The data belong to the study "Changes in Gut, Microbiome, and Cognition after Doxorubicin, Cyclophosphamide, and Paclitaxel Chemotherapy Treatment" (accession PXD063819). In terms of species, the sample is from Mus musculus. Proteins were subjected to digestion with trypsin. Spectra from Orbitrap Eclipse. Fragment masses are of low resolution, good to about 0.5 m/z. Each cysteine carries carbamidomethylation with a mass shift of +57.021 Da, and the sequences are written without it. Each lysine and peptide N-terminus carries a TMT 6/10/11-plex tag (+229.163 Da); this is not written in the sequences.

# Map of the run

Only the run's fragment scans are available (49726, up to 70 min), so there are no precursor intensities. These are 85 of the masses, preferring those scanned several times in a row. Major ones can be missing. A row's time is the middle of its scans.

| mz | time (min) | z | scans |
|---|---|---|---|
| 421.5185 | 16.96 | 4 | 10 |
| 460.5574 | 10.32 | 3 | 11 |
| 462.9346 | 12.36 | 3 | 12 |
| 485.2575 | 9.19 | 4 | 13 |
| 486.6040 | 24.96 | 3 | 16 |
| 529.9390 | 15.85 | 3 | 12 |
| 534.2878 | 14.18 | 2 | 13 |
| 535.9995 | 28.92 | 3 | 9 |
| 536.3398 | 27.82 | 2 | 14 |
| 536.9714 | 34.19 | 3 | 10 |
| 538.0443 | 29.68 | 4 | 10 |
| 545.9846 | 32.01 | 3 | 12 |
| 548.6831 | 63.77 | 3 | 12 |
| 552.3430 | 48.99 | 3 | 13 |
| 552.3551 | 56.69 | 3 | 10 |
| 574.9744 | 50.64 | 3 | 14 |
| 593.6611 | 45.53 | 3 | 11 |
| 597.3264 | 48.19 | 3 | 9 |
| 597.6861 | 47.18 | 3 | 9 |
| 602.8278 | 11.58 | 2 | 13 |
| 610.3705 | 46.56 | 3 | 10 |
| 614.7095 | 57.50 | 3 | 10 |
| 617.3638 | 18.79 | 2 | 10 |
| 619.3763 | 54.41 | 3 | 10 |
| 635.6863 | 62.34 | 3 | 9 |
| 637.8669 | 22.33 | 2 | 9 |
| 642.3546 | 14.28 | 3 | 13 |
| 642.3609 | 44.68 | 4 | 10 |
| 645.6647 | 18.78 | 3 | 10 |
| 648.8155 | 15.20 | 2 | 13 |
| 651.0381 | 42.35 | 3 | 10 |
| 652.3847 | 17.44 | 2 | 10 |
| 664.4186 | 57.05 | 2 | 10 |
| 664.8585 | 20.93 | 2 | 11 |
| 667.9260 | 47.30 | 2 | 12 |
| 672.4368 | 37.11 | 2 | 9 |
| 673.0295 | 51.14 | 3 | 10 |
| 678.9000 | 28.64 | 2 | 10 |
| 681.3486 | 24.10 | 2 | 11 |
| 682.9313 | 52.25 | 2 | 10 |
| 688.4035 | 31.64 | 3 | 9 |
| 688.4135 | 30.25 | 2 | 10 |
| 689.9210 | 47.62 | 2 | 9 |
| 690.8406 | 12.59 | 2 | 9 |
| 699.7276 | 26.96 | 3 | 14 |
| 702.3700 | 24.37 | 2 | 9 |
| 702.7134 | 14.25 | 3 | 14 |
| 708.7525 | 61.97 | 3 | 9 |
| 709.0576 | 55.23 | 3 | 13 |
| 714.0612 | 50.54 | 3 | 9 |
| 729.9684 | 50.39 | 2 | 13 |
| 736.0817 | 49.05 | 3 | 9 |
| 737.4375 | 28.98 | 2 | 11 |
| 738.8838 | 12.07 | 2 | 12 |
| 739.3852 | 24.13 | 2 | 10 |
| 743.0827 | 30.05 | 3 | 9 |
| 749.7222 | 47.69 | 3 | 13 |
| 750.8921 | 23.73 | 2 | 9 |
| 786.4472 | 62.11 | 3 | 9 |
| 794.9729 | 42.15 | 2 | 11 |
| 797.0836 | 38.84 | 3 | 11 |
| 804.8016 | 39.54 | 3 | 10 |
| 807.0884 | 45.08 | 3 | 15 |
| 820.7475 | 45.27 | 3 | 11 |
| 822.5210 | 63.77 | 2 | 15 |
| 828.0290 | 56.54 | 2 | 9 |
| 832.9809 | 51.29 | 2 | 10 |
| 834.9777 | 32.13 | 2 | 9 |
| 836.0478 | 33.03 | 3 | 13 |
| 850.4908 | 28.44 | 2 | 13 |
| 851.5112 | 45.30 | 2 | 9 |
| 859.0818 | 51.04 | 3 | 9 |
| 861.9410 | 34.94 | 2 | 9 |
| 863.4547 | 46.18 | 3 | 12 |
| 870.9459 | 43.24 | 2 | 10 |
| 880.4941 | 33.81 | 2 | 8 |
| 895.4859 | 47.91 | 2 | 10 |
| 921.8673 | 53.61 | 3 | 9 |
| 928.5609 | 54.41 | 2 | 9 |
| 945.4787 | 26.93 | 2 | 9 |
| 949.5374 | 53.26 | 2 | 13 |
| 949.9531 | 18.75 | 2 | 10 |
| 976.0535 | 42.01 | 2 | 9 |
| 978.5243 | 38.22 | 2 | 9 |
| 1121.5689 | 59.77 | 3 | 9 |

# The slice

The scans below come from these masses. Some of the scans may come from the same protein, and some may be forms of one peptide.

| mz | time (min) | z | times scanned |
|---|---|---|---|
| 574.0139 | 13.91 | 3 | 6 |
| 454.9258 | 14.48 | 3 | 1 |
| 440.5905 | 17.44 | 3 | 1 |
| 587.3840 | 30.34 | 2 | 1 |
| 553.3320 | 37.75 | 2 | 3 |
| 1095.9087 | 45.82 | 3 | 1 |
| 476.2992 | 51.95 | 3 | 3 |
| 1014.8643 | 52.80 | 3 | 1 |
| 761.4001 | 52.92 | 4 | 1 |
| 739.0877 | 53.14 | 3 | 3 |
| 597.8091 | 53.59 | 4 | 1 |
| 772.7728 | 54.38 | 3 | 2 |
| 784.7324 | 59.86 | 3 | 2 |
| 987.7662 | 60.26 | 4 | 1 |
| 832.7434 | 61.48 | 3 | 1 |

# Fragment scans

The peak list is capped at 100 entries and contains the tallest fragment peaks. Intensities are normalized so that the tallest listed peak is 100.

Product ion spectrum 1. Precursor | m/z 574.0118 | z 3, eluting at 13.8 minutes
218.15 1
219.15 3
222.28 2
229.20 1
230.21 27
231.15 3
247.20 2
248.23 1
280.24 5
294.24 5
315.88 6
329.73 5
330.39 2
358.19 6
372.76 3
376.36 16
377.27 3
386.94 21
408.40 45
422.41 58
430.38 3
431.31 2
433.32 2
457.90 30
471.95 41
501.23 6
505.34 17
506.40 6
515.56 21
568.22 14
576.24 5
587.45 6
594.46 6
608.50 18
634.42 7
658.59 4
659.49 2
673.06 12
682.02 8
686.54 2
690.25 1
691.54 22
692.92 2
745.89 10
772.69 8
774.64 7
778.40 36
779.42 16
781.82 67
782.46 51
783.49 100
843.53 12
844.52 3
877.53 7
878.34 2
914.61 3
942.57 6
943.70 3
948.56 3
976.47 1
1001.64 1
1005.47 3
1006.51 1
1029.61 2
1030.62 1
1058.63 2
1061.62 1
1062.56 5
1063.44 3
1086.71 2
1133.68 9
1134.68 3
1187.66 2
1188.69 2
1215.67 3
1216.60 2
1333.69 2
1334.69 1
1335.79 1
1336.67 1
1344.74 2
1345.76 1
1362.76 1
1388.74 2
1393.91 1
Matches:
1) KAGGAVSGEEK | 99%
Annotated peaks:
b1++ 294.24
y1 376.36
y1 13C 377.27
b4++ 386.94
b5++ 422.41
y6-H2O++ 430.38
b6++ 471.95
y2 505.34
b7++ 515.56
p-H2O+++ 568.22
b1 587.45
b9++ 608.50
y3 634.42
b2 658.59
b2 13C 659.49
b10++ 673.06
y4 691.54
b4 772.69
y5 778.40
y5 13C 779.42
b5 843.53
b5 13C 844.52
y6 877.53
y6 13C 878.34
b6 942.57
b6 13C 943.70
y7 948.56
y8 1005.47
y8 13C 1006.51
b7 1029.61
b7 13C 1030.62
y9 1062.56
y9 13C 1063.44
b8 1086.71
y10 1133.68
y10 13C 1134.68
b9 1215.67
b9 13C 1216.60
b10 1344.74
b10 13C 1345.76

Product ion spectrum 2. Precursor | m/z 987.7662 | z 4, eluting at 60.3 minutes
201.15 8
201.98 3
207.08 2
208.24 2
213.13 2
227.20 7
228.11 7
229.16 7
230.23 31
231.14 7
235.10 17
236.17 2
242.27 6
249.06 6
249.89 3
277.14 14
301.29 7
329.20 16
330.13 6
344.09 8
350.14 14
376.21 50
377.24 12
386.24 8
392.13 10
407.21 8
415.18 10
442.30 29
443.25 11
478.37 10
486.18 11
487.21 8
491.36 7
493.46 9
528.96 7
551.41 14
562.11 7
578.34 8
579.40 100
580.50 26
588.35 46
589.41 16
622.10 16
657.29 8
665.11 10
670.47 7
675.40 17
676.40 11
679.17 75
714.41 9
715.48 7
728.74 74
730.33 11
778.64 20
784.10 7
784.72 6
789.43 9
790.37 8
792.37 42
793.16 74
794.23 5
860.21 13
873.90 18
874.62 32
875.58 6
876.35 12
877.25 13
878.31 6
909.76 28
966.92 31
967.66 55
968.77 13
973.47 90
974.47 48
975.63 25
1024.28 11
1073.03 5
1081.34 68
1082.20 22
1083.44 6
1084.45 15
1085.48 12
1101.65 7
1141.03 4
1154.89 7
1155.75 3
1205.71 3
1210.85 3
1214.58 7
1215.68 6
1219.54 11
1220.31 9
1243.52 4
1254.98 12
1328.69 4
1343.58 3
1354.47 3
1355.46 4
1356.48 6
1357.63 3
Matches:
1) VLHPPPDQENVQYADLDFEAILLQPSNSPDK | 99%
Annotated peaks:
a1 301.29
b1 329.20
y1 376.21
y1 13C 377.24
b2 442.30
b2 13C 443.25
y2 491.36
b7++ 493.46
a3 or y8++ 551.41
b3 579.40
b3 13C 580.50
y3 588.35
y3 13C 589.41
b9++ 622.10
y4-H2O 657.29
y4 675.40
b10++ 679.17
b11++ 728.74
y5 789.43
b12++ 792.37
b13++ 873.90
y6 876.35
b14++ 909.76
b15++ 966.92
y7 973.47
y7 13C 974.47
b17++ 1081.34
y8-NH3 1084.45
y8-NH3 13C 1085.48
y9 1214.58
y9 13C 1215.68
b19++ 1219.54
b20++ 1254.98
a10 1328.69

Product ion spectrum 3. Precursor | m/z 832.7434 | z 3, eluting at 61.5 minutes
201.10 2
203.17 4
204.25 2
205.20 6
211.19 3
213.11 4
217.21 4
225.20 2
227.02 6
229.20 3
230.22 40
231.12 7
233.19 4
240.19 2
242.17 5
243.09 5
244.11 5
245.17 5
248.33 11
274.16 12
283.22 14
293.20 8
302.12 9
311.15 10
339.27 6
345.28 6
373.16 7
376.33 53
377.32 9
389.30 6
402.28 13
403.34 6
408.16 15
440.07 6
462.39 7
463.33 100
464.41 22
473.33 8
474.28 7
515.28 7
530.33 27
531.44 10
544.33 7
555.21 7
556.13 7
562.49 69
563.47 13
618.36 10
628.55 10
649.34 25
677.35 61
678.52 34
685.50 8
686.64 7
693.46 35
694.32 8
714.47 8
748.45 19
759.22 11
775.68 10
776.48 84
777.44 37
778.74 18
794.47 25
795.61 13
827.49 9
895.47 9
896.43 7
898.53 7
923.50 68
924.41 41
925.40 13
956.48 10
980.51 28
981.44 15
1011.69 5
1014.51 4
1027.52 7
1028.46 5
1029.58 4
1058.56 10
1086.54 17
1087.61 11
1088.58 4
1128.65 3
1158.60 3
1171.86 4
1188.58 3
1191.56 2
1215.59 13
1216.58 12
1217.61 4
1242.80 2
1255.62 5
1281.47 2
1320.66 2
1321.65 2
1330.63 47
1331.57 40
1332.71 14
Matches:
1) GDQFVFYEDWGETMVSK | 99%
Annotated peaks:
y1 376.33
y1 13C 377.32
b2 402.28
y2 463.33
y2 13C 464.41
b3 530.33
b3 13C 531.44
y3-H2O 544.33
y3 562.49
y3 13C 563.47
a4 649.34
b4 677.35
b4 13C 678.52
y4 693.46
y4 13C 694.32
a5 748.45
b5 776.48
b5 13C 777.44
y5 794.47
y5 13C 795.61
a6 895.47
y6 or b6 923.50
y7 980.51
y7 13C 981.44
a7 1058.56
b7 1086.54
b7 13C 1087.61
b8 1215.59
b8 13C 1216.58
b9 1330.63
b9 13C 1331.57

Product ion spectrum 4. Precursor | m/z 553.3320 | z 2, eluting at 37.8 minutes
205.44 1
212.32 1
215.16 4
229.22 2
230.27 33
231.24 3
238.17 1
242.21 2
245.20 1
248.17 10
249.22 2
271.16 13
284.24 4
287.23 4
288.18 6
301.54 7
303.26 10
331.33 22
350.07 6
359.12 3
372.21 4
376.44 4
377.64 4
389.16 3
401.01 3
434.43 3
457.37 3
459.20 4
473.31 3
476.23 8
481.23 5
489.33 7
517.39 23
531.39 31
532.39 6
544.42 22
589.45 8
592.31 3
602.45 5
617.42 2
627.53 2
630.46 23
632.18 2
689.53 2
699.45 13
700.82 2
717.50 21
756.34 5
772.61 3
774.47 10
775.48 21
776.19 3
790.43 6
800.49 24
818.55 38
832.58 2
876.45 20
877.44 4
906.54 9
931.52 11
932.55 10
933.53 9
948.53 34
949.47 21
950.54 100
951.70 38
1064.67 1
Matches:
1) TWLSTIR | 99%
Annotated peaks:
y2-NH3 271.16
y2 288.18
a1 303.26
b1 331.33
y3-NH3 372.21
a2 489.33
b2 517.39
p-H2O++ 544.42
y5 589.45
a3 602.45
b3 630.46
b4-H2O 699.45
b4 717.50
y6 775.48
b5-H2O 800.49
b5 818.55
b6 931.52

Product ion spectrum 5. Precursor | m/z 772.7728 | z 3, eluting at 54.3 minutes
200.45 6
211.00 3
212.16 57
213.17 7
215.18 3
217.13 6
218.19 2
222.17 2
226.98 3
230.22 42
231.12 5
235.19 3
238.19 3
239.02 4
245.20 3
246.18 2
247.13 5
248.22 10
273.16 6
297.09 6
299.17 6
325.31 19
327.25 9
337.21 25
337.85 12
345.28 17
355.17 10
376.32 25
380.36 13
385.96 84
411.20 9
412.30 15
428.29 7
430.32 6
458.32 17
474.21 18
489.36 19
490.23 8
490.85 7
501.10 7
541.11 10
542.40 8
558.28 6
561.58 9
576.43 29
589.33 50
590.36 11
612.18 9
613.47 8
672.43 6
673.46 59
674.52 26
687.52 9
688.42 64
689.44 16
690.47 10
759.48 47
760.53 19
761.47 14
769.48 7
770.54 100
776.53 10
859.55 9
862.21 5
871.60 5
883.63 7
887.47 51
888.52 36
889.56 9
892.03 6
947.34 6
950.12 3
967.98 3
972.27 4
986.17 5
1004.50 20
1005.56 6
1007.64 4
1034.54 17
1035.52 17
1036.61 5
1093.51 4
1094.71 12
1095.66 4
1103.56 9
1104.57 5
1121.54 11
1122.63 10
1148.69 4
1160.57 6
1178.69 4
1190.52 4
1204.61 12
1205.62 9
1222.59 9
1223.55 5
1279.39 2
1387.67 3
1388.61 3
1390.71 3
Matches:
1) DLMVAQFSTPNLPPSLK | 99%
Annotated peaks:
y2++ 245.20
y4++ 337.21
b1 345.28
y1 376.32
b5++ 380.36
y5++ 385.96
a2 430.32
b2 458.32
y2 489.36
y2 13C 490.23
b8++ 561.58
y3 576.43
b3 589.33
b3 13C 590.36
b9++ 612.18
y4 673.46
y4 13C 674.52
b4 688.42
b4 13C 689.44
b5 759.48
b5 13C 760.53
y5 770.54
a6 859.55
y6 883.63
b6 887.47
b6 13C 888.52
b7 1034.54
y8 1094.71
y8 13C 1095.66
b8 1121.54
y9-NH3 1178.69
b9-H2O 1204.61
b9-H2O 13C 1205.62
b9 1222.59
b9 13C 1223.55

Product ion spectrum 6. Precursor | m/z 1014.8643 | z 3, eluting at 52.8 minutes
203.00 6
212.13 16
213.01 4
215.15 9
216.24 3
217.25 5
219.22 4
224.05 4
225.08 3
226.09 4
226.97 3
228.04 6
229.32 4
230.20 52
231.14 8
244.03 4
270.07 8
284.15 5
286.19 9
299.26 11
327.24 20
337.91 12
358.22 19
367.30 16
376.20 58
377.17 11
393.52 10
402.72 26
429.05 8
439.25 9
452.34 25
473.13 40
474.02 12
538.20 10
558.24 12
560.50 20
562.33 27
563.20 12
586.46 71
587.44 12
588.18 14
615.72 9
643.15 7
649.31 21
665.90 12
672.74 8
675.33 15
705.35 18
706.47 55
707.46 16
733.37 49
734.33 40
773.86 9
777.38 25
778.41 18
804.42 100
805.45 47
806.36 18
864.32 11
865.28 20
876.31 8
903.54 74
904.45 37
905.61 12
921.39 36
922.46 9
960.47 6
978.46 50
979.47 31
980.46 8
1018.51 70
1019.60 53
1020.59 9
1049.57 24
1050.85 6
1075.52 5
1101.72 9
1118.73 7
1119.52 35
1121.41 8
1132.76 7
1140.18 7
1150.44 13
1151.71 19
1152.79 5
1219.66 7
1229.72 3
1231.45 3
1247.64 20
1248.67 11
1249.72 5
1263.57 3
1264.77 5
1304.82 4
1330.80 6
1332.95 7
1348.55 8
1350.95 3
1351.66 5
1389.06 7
Matches:
1) QDLFAVDTQTGSVTSLTAGGSAGSWK | 99%
Annotated peaks:
b1 358.22
b4++ 367.30
y1 376.20
y1 13C 377.17
b5++ 402.72
b6++ or y7-H2O++ 452.34
b2 473.13
b2 13C 474.02
a3 558.24
y2 562.33
y2 13C 563.20
y3 649.31
a4 705.35
y4 706.47
y4 13C 707.46
b4 733.37
y5 777.38
b5 804.42
b5 13C 805.45
y6 864.32
b6 903.54
b6 13C 904.45
y7 921.39
y7 13C 922.46
y8-H2O 960.47
y8 978.46
y8 13C 979.47
b7 1018.51
b7 13C 1019.60
y9 1049.57
b8 1119.52
y10 1150.44
a9 1219.66
b9 1247.64
b9 13C 1248.67
y11 1263.57
b10 1348.55

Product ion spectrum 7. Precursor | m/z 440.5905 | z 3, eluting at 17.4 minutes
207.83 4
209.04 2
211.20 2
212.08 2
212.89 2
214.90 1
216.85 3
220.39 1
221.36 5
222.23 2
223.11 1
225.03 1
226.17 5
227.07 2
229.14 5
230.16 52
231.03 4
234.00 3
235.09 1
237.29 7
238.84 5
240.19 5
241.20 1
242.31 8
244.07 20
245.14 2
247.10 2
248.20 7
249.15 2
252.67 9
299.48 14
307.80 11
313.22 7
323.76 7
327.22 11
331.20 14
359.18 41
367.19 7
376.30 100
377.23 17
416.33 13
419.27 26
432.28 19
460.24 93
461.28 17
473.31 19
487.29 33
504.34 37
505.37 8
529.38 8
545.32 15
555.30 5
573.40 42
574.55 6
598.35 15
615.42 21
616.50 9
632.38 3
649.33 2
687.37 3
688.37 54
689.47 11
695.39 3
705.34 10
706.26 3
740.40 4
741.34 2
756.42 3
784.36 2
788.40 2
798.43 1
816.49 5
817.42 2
Matches:
1) ETLDQQK | 99%
Annotated peaks:
y2++ 252.67
a1 331.20
b1 359.18
y1 376.30
y1 13C 377.23
a2 432.28
b2 460.24
b2 13C 461.28
y2-NH3 487.29
y2 504.34
y2 13C 505.37
a3 545.32
b3-H2O 555.30
b3 573.40
b3 13C 574.55
y3-NH3 615.42
y3-NH3 13C 616.50
y3 632.38
b4 688.37
b4 13C 689.47
b5 816.49
b5 13C 817.42

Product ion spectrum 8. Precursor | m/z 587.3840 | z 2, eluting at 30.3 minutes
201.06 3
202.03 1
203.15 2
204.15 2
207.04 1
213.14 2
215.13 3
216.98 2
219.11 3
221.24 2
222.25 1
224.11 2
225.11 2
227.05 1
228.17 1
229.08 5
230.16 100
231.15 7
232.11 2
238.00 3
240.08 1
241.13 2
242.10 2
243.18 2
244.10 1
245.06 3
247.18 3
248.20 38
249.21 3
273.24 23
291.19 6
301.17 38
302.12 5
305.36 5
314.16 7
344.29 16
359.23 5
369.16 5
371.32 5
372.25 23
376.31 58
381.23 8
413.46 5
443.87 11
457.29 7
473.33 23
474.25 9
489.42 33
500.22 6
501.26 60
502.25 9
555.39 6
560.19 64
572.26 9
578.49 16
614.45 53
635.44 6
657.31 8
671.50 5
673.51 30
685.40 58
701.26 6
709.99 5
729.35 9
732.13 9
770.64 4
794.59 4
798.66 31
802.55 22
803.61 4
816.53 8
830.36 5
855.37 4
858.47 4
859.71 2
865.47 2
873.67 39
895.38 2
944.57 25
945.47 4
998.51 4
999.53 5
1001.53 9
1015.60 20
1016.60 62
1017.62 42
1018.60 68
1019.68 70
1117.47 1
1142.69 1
Matches:
1) AAELALK | 98%
Annotated peaks:
a1 273.24
b1 301.17
a2 344.29
y1-NH3 359.23
b2 372.25
y1 376.31
a3 473.33
y2 489.42
b3 501.26
b3 13C 502.25
p-H2O++ 578.49
b4 614.45
y4 673.51
b5 685.40
b6 798.66
y5 802.55
y5 13C 803.61
y6 873.67

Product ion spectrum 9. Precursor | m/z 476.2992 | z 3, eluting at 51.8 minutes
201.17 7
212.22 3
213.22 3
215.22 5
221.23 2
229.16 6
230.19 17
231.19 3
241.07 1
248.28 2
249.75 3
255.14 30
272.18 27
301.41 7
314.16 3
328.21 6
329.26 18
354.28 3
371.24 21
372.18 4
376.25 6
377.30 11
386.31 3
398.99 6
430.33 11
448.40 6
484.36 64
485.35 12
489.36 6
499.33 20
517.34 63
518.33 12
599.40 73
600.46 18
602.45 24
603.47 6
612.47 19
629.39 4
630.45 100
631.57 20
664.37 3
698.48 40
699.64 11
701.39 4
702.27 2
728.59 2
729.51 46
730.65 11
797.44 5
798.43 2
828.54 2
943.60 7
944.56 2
Matches:
1) VTSLVVDIVPR | 99%
Annotated peaks:
y2-NH3 255.14
y2 272.18
b1 329.26
y3-NH3 354.28
y3 371.24
y3 13C 372.18
b2 430.33
y4 484.36
y4 13C 485.35
a3 489.36
y9++ or b3-H2O 499.33
b3 517.34
b3 13C 518.33
y5 599.40
y5 13C 600.46
a4 602.45
b4-H2O 612.47
b4 630.45
b4 13C 631.57
y6 698.48
y6 13C 699.64
b5 729.51
b5 13C 730.65
y7 797.44
y7 13C 798.43
b6 828.54
b7 943.60
b7 13C 944.56

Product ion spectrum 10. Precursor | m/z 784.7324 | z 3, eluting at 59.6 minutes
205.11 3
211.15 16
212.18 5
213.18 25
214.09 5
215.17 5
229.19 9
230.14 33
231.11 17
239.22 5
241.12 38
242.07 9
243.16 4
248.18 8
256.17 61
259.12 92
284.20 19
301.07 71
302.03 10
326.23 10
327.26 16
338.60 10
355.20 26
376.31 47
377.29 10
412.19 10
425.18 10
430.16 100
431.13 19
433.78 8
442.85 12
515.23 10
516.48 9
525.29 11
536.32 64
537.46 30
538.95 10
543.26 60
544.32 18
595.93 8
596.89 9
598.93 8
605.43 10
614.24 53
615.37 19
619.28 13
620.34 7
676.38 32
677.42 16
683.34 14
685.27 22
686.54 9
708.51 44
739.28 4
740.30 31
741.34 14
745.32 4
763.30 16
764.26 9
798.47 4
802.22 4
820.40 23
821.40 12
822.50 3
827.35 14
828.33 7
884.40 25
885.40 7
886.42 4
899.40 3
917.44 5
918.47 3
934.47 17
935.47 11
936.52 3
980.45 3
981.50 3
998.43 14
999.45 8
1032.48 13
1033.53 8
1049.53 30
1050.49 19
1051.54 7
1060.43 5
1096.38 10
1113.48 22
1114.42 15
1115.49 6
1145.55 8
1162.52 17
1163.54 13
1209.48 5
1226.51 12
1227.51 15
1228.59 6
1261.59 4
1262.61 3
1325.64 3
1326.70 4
Matches:
1) ARLSNGDTYEGSYEFGK | 45%
Annotated peaks:
b2++ 229.19
b1 301.07
y4++ 355.20
y1 376.31
y1 13C 377.29
y11++ 763.30
y7-H2O 998.43
y7-H2O 13C 999.45
y8 1145.55

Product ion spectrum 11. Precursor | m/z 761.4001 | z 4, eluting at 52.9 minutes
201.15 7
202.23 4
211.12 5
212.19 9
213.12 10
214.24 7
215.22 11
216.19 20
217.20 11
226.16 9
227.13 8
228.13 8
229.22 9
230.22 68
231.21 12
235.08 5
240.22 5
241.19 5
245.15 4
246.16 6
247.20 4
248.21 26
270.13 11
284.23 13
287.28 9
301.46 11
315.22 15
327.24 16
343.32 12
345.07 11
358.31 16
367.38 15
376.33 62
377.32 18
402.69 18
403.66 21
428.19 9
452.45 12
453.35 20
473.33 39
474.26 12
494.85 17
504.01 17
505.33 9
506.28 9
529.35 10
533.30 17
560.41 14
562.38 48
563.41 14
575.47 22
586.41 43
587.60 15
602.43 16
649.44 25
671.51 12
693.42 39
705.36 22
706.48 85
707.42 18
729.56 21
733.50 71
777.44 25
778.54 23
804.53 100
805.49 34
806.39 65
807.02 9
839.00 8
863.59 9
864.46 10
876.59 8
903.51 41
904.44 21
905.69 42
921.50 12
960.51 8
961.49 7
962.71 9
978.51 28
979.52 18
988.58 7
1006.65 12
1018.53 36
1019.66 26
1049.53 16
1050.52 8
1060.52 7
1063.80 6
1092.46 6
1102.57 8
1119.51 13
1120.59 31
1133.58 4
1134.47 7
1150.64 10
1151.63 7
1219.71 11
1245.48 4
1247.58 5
Same neutral mass as scan 6, in a different charge state and at about the same time. Shared peaks include that scan's y3, y4, y5, y6, y7, y8, y9 and y10.
Matches:
1) QDLFAVDTQTGSVTSLTAGGSAGSWK | 99%
Annotated peaks:
b1 358.31
y1 376.33
y1 13C 377.32
b2 473.33
b2 13C 474.26
y2 562.38
y2 13C 563.41
b3 586.41
b3 13C 587.60
y3 649.44
y4 706.48
y4 13C 707.42
b4 733.50
y5 777.44
b5 804.53
b5 13C 805.49
y6 864.46
b6 903.51
b6 13C 904.44
y7 921.50
y8-H2O 960.51
y18++ 962.71
y8 978.51
y8 13C 979.52
b17-H2O++ 988.58
b7 1018.53
b7 13C 1019.66
y9 1049.53
y9 13C 1050.52
b8-NH3 1102.57
y10 1150.64
y10 13C 1151.63
a9 1219.71
b9 1247.58

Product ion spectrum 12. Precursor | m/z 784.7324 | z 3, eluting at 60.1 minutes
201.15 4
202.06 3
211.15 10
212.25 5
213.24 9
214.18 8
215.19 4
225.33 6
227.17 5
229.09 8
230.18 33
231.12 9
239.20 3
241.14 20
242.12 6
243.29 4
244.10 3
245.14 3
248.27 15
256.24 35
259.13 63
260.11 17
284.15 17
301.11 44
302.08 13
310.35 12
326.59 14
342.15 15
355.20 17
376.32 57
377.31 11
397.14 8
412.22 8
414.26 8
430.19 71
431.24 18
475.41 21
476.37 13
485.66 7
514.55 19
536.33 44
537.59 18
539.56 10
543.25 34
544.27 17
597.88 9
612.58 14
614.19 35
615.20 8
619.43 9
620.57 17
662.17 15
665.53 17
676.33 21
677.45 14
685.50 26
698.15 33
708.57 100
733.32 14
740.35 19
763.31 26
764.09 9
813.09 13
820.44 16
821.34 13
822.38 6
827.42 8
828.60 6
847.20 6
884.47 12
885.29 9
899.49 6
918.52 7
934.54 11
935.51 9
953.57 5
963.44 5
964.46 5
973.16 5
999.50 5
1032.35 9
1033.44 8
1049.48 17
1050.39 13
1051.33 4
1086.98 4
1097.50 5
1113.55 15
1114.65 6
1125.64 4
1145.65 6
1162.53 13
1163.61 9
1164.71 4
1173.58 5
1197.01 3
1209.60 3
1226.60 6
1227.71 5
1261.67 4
Matches:
1) ARLSNGDTYEGSYEFGK | 40%
Annotated peaks:
b1 301.11
y4++ 355.20
y1 376.32
y1 13C 377.31
y11++ 763.31
y7-NH3 999.50
y8 1145.65

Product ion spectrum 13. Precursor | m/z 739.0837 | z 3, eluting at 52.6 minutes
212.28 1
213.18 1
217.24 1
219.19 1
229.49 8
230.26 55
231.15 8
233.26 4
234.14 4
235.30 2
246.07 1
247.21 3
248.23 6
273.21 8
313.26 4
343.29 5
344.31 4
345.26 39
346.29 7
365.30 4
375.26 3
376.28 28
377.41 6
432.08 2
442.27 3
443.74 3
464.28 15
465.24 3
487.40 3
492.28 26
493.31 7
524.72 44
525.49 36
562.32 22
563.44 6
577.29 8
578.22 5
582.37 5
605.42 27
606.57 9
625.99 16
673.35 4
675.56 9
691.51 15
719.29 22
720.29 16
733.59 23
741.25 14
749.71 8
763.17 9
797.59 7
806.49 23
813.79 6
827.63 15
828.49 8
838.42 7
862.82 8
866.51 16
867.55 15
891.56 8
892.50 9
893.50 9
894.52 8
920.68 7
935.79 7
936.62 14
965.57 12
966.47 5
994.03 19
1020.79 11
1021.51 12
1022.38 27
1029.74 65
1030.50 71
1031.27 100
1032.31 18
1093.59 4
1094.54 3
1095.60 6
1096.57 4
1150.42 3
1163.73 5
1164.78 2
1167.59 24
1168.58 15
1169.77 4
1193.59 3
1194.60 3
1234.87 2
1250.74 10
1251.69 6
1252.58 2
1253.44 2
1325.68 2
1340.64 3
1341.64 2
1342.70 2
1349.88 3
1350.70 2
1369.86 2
Matches:
1) DFINFVSDKEWK | 99%
Annotated peaks:
b1 345.26
y1 376.28
y1 13C 377.41
a2 464.28
b2 492.28
b2 13C 493.31
y4++ 524.72
y2 562.32
y2 13C 563.44
a3 577.29
y5++ 582.37
b3 605.42
b3 13C 606.57
y6++ 625.99
y7++ 675.56
y3 691.51
b4 719.29
b9++ 763.17
b10++ 827.63
y10++ 862.82
b5 866.51
b11++ 920.68
b6 965.57
b6 13C 966.47
y5 1163.73
y5 13C 1164.78
b8 1167.59
b8 13C 1168.58
y6 1250.74
y6 13C 1251.69
y7 1349.88
y7 13C 1350.70

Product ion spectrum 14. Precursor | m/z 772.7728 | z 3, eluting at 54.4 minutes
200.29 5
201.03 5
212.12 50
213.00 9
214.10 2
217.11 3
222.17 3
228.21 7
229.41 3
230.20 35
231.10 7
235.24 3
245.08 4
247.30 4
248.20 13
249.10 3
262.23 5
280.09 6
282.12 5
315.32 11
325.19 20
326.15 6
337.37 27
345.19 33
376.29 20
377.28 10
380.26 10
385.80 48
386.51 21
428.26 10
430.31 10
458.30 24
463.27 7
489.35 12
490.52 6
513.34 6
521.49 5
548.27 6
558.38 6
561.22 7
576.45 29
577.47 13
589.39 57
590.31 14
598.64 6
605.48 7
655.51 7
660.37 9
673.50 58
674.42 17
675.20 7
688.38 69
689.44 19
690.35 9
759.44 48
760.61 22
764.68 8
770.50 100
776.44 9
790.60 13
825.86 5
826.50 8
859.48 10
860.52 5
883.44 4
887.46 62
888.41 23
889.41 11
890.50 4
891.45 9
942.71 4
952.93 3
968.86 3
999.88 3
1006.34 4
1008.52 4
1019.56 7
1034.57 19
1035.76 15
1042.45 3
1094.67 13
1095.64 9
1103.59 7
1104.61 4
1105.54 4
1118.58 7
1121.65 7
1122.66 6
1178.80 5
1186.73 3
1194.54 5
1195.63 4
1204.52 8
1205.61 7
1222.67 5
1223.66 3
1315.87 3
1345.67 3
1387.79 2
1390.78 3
Same precursor as scan 5 and at about the same time. The peaks in common include that scan's y1, y2, y3, y4, y4++, y5, y5++ and y8.
Matches:
1) DLMVAQFSTPNLPPSLK | 99%
Annotated peaks:
y4++ 337.37
b1 345.19
y1 376.29
b5++ 380.26
y5++ 385.80
a2 430.31
b2 458.30
y2 489.35
y3-H2O 558.38
y3 576.45
y3 13C 577.47
b3 589.39
b3 13C 590.31
y4-H2O 655.51
b10++ or a4 660.37
y4 673.50
y4 13C 674.42
b4 688.38
b4 13C 689.44
b5 759.44
b5 13C 760.61
y5 770.50
a6 859.48
b6 887.46
b6 13C 888.41
b7 1034.57
b7 13C 1035.76
y8 1094.67
y8 13C 1095.64
b8-H2O 1103.59
b8 1121.65
b8 13C 1122.66
b9 1222.67
b9 13C 1223.66

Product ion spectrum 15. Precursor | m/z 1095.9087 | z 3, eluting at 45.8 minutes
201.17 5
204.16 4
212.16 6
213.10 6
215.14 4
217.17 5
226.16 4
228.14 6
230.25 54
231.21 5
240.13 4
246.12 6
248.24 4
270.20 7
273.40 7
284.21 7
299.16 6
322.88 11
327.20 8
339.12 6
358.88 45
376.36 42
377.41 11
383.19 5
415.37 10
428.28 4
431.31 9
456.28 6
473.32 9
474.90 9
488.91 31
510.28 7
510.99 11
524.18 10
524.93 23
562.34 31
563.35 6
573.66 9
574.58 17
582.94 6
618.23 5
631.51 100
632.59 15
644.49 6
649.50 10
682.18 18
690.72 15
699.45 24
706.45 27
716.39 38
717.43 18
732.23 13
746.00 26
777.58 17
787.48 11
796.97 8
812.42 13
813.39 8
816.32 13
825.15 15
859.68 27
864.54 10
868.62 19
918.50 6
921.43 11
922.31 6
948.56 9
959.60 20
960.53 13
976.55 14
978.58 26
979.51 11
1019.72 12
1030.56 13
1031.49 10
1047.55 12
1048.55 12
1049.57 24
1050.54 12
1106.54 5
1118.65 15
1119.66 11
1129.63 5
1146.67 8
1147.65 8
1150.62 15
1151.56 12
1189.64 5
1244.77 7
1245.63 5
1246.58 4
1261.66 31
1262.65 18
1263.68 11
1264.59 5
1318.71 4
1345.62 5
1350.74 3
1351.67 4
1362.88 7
Compared with scan 11, the neutral mass is about 243.13 Da heavier. Shared peaks include scan 11's y3, y4, y5, y6, y7, y8, y9 and y10. Moved by the same mass: scan 11's b2 to 716.39 (b4 here), b4 to 976.55 (b6 here), b5 to 1047.55 (b7 here), b6 to 1146.67 (b8 here), b7 to 1261.66 (b9 here).
Matches:
1) SRQDLFAVDTQTGSVTSLTAGGSAGSWK | 99%
Annotated peaks:
b4++ 358.88
y1 376.36
y1 13C 377.41
b5++ 415.37
b2-NH3 456.28
b2 473.32
b6++ 488.91
y2 562.34
y2 13C 563.35
b9++ 631.51
y3 649.50
b10++ 682.18
b4-NH3 699.45
y4 706.45
b4 716.39
b4 13C 717.43
b11++ 746.00
y5 777.58
b5-NH3 812.42
b5-NH3 13C 813.39
b13++ 825.15
b14-H2O++ 859.68
y6 864.54
b14++ 868.62
y7 921.43
y7 13C 922.31
a6 948.56
b16-H2O++ or b6-NH3 959.60
b6 976.55
y8 978.58
y8 13C 979.51
b7-NH3 1030.56
b7-NH3 13C 1031.49
b7 1047.55
y9 1049.57
y9 13C 1050.54
a8 1118.65
b8-NH3 1129.63
b8 1146.67
y10 1150.62
y10 13C 1151.56
b9-NH3 1244.77
b9 1261.66
b9 13C 1262.65
y11 1263.68
y11 13C 1264.59
y12 1350.74
y12 13C 1351.67

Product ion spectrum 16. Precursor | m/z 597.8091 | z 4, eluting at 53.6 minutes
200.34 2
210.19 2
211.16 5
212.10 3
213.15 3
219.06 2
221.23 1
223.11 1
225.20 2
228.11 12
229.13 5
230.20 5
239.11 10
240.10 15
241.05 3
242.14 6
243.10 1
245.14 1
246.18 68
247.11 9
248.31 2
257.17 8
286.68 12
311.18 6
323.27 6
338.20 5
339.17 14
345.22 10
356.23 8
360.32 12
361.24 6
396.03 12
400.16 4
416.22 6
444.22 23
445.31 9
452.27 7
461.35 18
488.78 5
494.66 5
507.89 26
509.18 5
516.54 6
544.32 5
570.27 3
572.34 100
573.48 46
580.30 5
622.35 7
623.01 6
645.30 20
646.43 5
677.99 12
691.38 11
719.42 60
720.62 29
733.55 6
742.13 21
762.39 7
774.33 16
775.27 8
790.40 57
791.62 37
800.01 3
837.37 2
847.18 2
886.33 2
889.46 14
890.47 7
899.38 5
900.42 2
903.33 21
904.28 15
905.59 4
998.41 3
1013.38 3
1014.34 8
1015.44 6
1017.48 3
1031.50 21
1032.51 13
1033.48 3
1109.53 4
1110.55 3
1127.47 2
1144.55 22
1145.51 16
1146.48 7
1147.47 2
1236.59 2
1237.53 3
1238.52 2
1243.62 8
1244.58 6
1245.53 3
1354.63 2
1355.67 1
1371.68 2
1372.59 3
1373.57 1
Matches:
1) DVQFAVQQVLQEEHFDAR | 99%
Annotated peaks:
y2-H2O 228.11
y2 246.18
b3++ 286.68
y5++ 323.27
b1 345.22
b4++ 360.32
a2 416.22
b2 444.22
b2 13C 445.31
a3 544.32
b3 572.34
b3 13C 573.48
y10++ 622.35
y5 645.30
y5 13C 646.43
a4 691.38
b4 719.42
b4 13C 720.62
a5 762.39
y6 774.33
y6 13C 775.27
b5 790.40
y13++ 800.01
y7-NH3 886.33
b6 889.46
b6 13C 890.47
y7 903.33
y7 13C 904.28
b7 1017.48
y8 1031.50
y8 13C 1032.51
y9 1144.55
y10 1243.62
y11-NH3 1354.63
y11-NH3 13C 1355.67
y11 1371.68

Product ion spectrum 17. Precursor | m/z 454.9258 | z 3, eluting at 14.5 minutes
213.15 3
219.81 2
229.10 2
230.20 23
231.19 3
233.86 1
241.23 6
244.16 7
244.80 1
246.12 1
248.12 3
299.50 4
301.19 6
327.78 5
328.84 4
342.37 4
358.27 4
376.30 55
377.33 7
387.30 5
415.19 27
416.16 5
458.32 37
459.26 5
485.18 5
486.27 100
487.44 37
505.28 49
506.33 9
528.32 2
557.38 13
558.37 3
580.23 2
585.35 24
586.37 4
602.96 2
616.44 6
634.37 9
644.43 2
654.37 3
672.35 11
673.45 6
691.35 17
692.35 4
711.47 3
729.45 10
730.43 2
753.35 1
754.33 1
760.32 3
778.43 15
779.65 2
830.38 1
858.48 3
Relative to scan 1, the neutral mass is about 357.26 Da lighter. Recurring here: that scan's y1, y2, y3, y4 and y5. Moved by the same mass: scan 1's b2 to 301.19 (b1 here), b4 to 415.19 (b3 here), b5 to 486.27 (b4 here), b6 to 585.35 (b5 here), b7 to 672.35 (b6 here).
Matches:
1) AGGAVSGEEK | 99%
Annotated peaks:
b1 301.19
b6-H2O++ 327.78
y1 376.30
y1 13C 377.33
a3 387.30
b3 415.19
b3 13C 416.16
a4 458.32
b4 486.27
b4 13C 487.44
y2 505.28
y2 13C 506.33
a5 557.38
b5 585.35
b5 13C 586.37
y3 634.37
b6-H2O 654.37
b6 672.35
y4 691.35
y4 13C 692.35
b7 729.45
b7 13C 730.43
y5 778.43
b8 858.48

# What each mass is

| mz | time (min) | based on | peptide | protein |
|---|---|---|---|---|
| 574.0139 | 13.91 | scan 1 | KAGGAVSGEEK | Apeh |
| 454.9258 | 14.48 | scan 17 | AGGAVSGEEK | Apeh |
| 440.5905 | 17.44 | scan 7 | ETLDQQK | Copa |
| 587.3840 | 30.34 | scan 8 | AAELALK | Ecpas (or a close relative) |
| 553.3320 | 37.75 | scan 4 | TWLSTIR | Tapbp |
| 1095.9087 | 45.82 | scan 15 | SRQDLFAVDTQTGSVTSLTAGGSAGSWK | Apeh |
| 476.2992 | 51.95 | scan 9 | VTSLVVDIVPR | Apeh |
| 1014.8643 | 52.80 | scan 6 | QDLFAVDTQTGSVTSLTAGGSAGSWK | Apeh |
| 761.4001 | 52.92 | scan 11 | QDLFAVDTQTGSVTSLTAGGSAGSWK | Apeh |
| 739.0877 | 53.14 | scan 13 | DFINFVSDKEWK | Tmx1 |
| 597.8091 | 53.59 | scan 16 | DVQFAVQQVLQEEHFDAR | Apeh |
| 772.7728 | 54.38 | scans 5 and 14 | DLMVAQFSTPNLPPSLK | Apeh |
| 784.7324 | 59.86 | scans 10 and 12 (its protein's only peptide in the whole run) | ARLSNGDTYEGSYEFGK (only a guess) | Rsph1, if the peptide is right (rests on one peptide) |
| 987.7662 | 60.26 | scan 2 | VLHPPPDQENVQYADLDFEAILLQPSNSPDK | Apeh |
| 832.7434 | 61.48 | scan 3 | GDQFVFYEDWGETMVSK | Apeh |

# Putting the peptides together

- Scans 1, 2, 3, 5, 6, 9, 11, 14, 15, 16 and 17: 9 peptides of Acylamino-acid-releasing enzyme (Apeh, Q8R146). These scans cover residues 108-118, 203-219, 340-350, 384-411, 418-434, 467-497 and 562-579 of its 732 residues.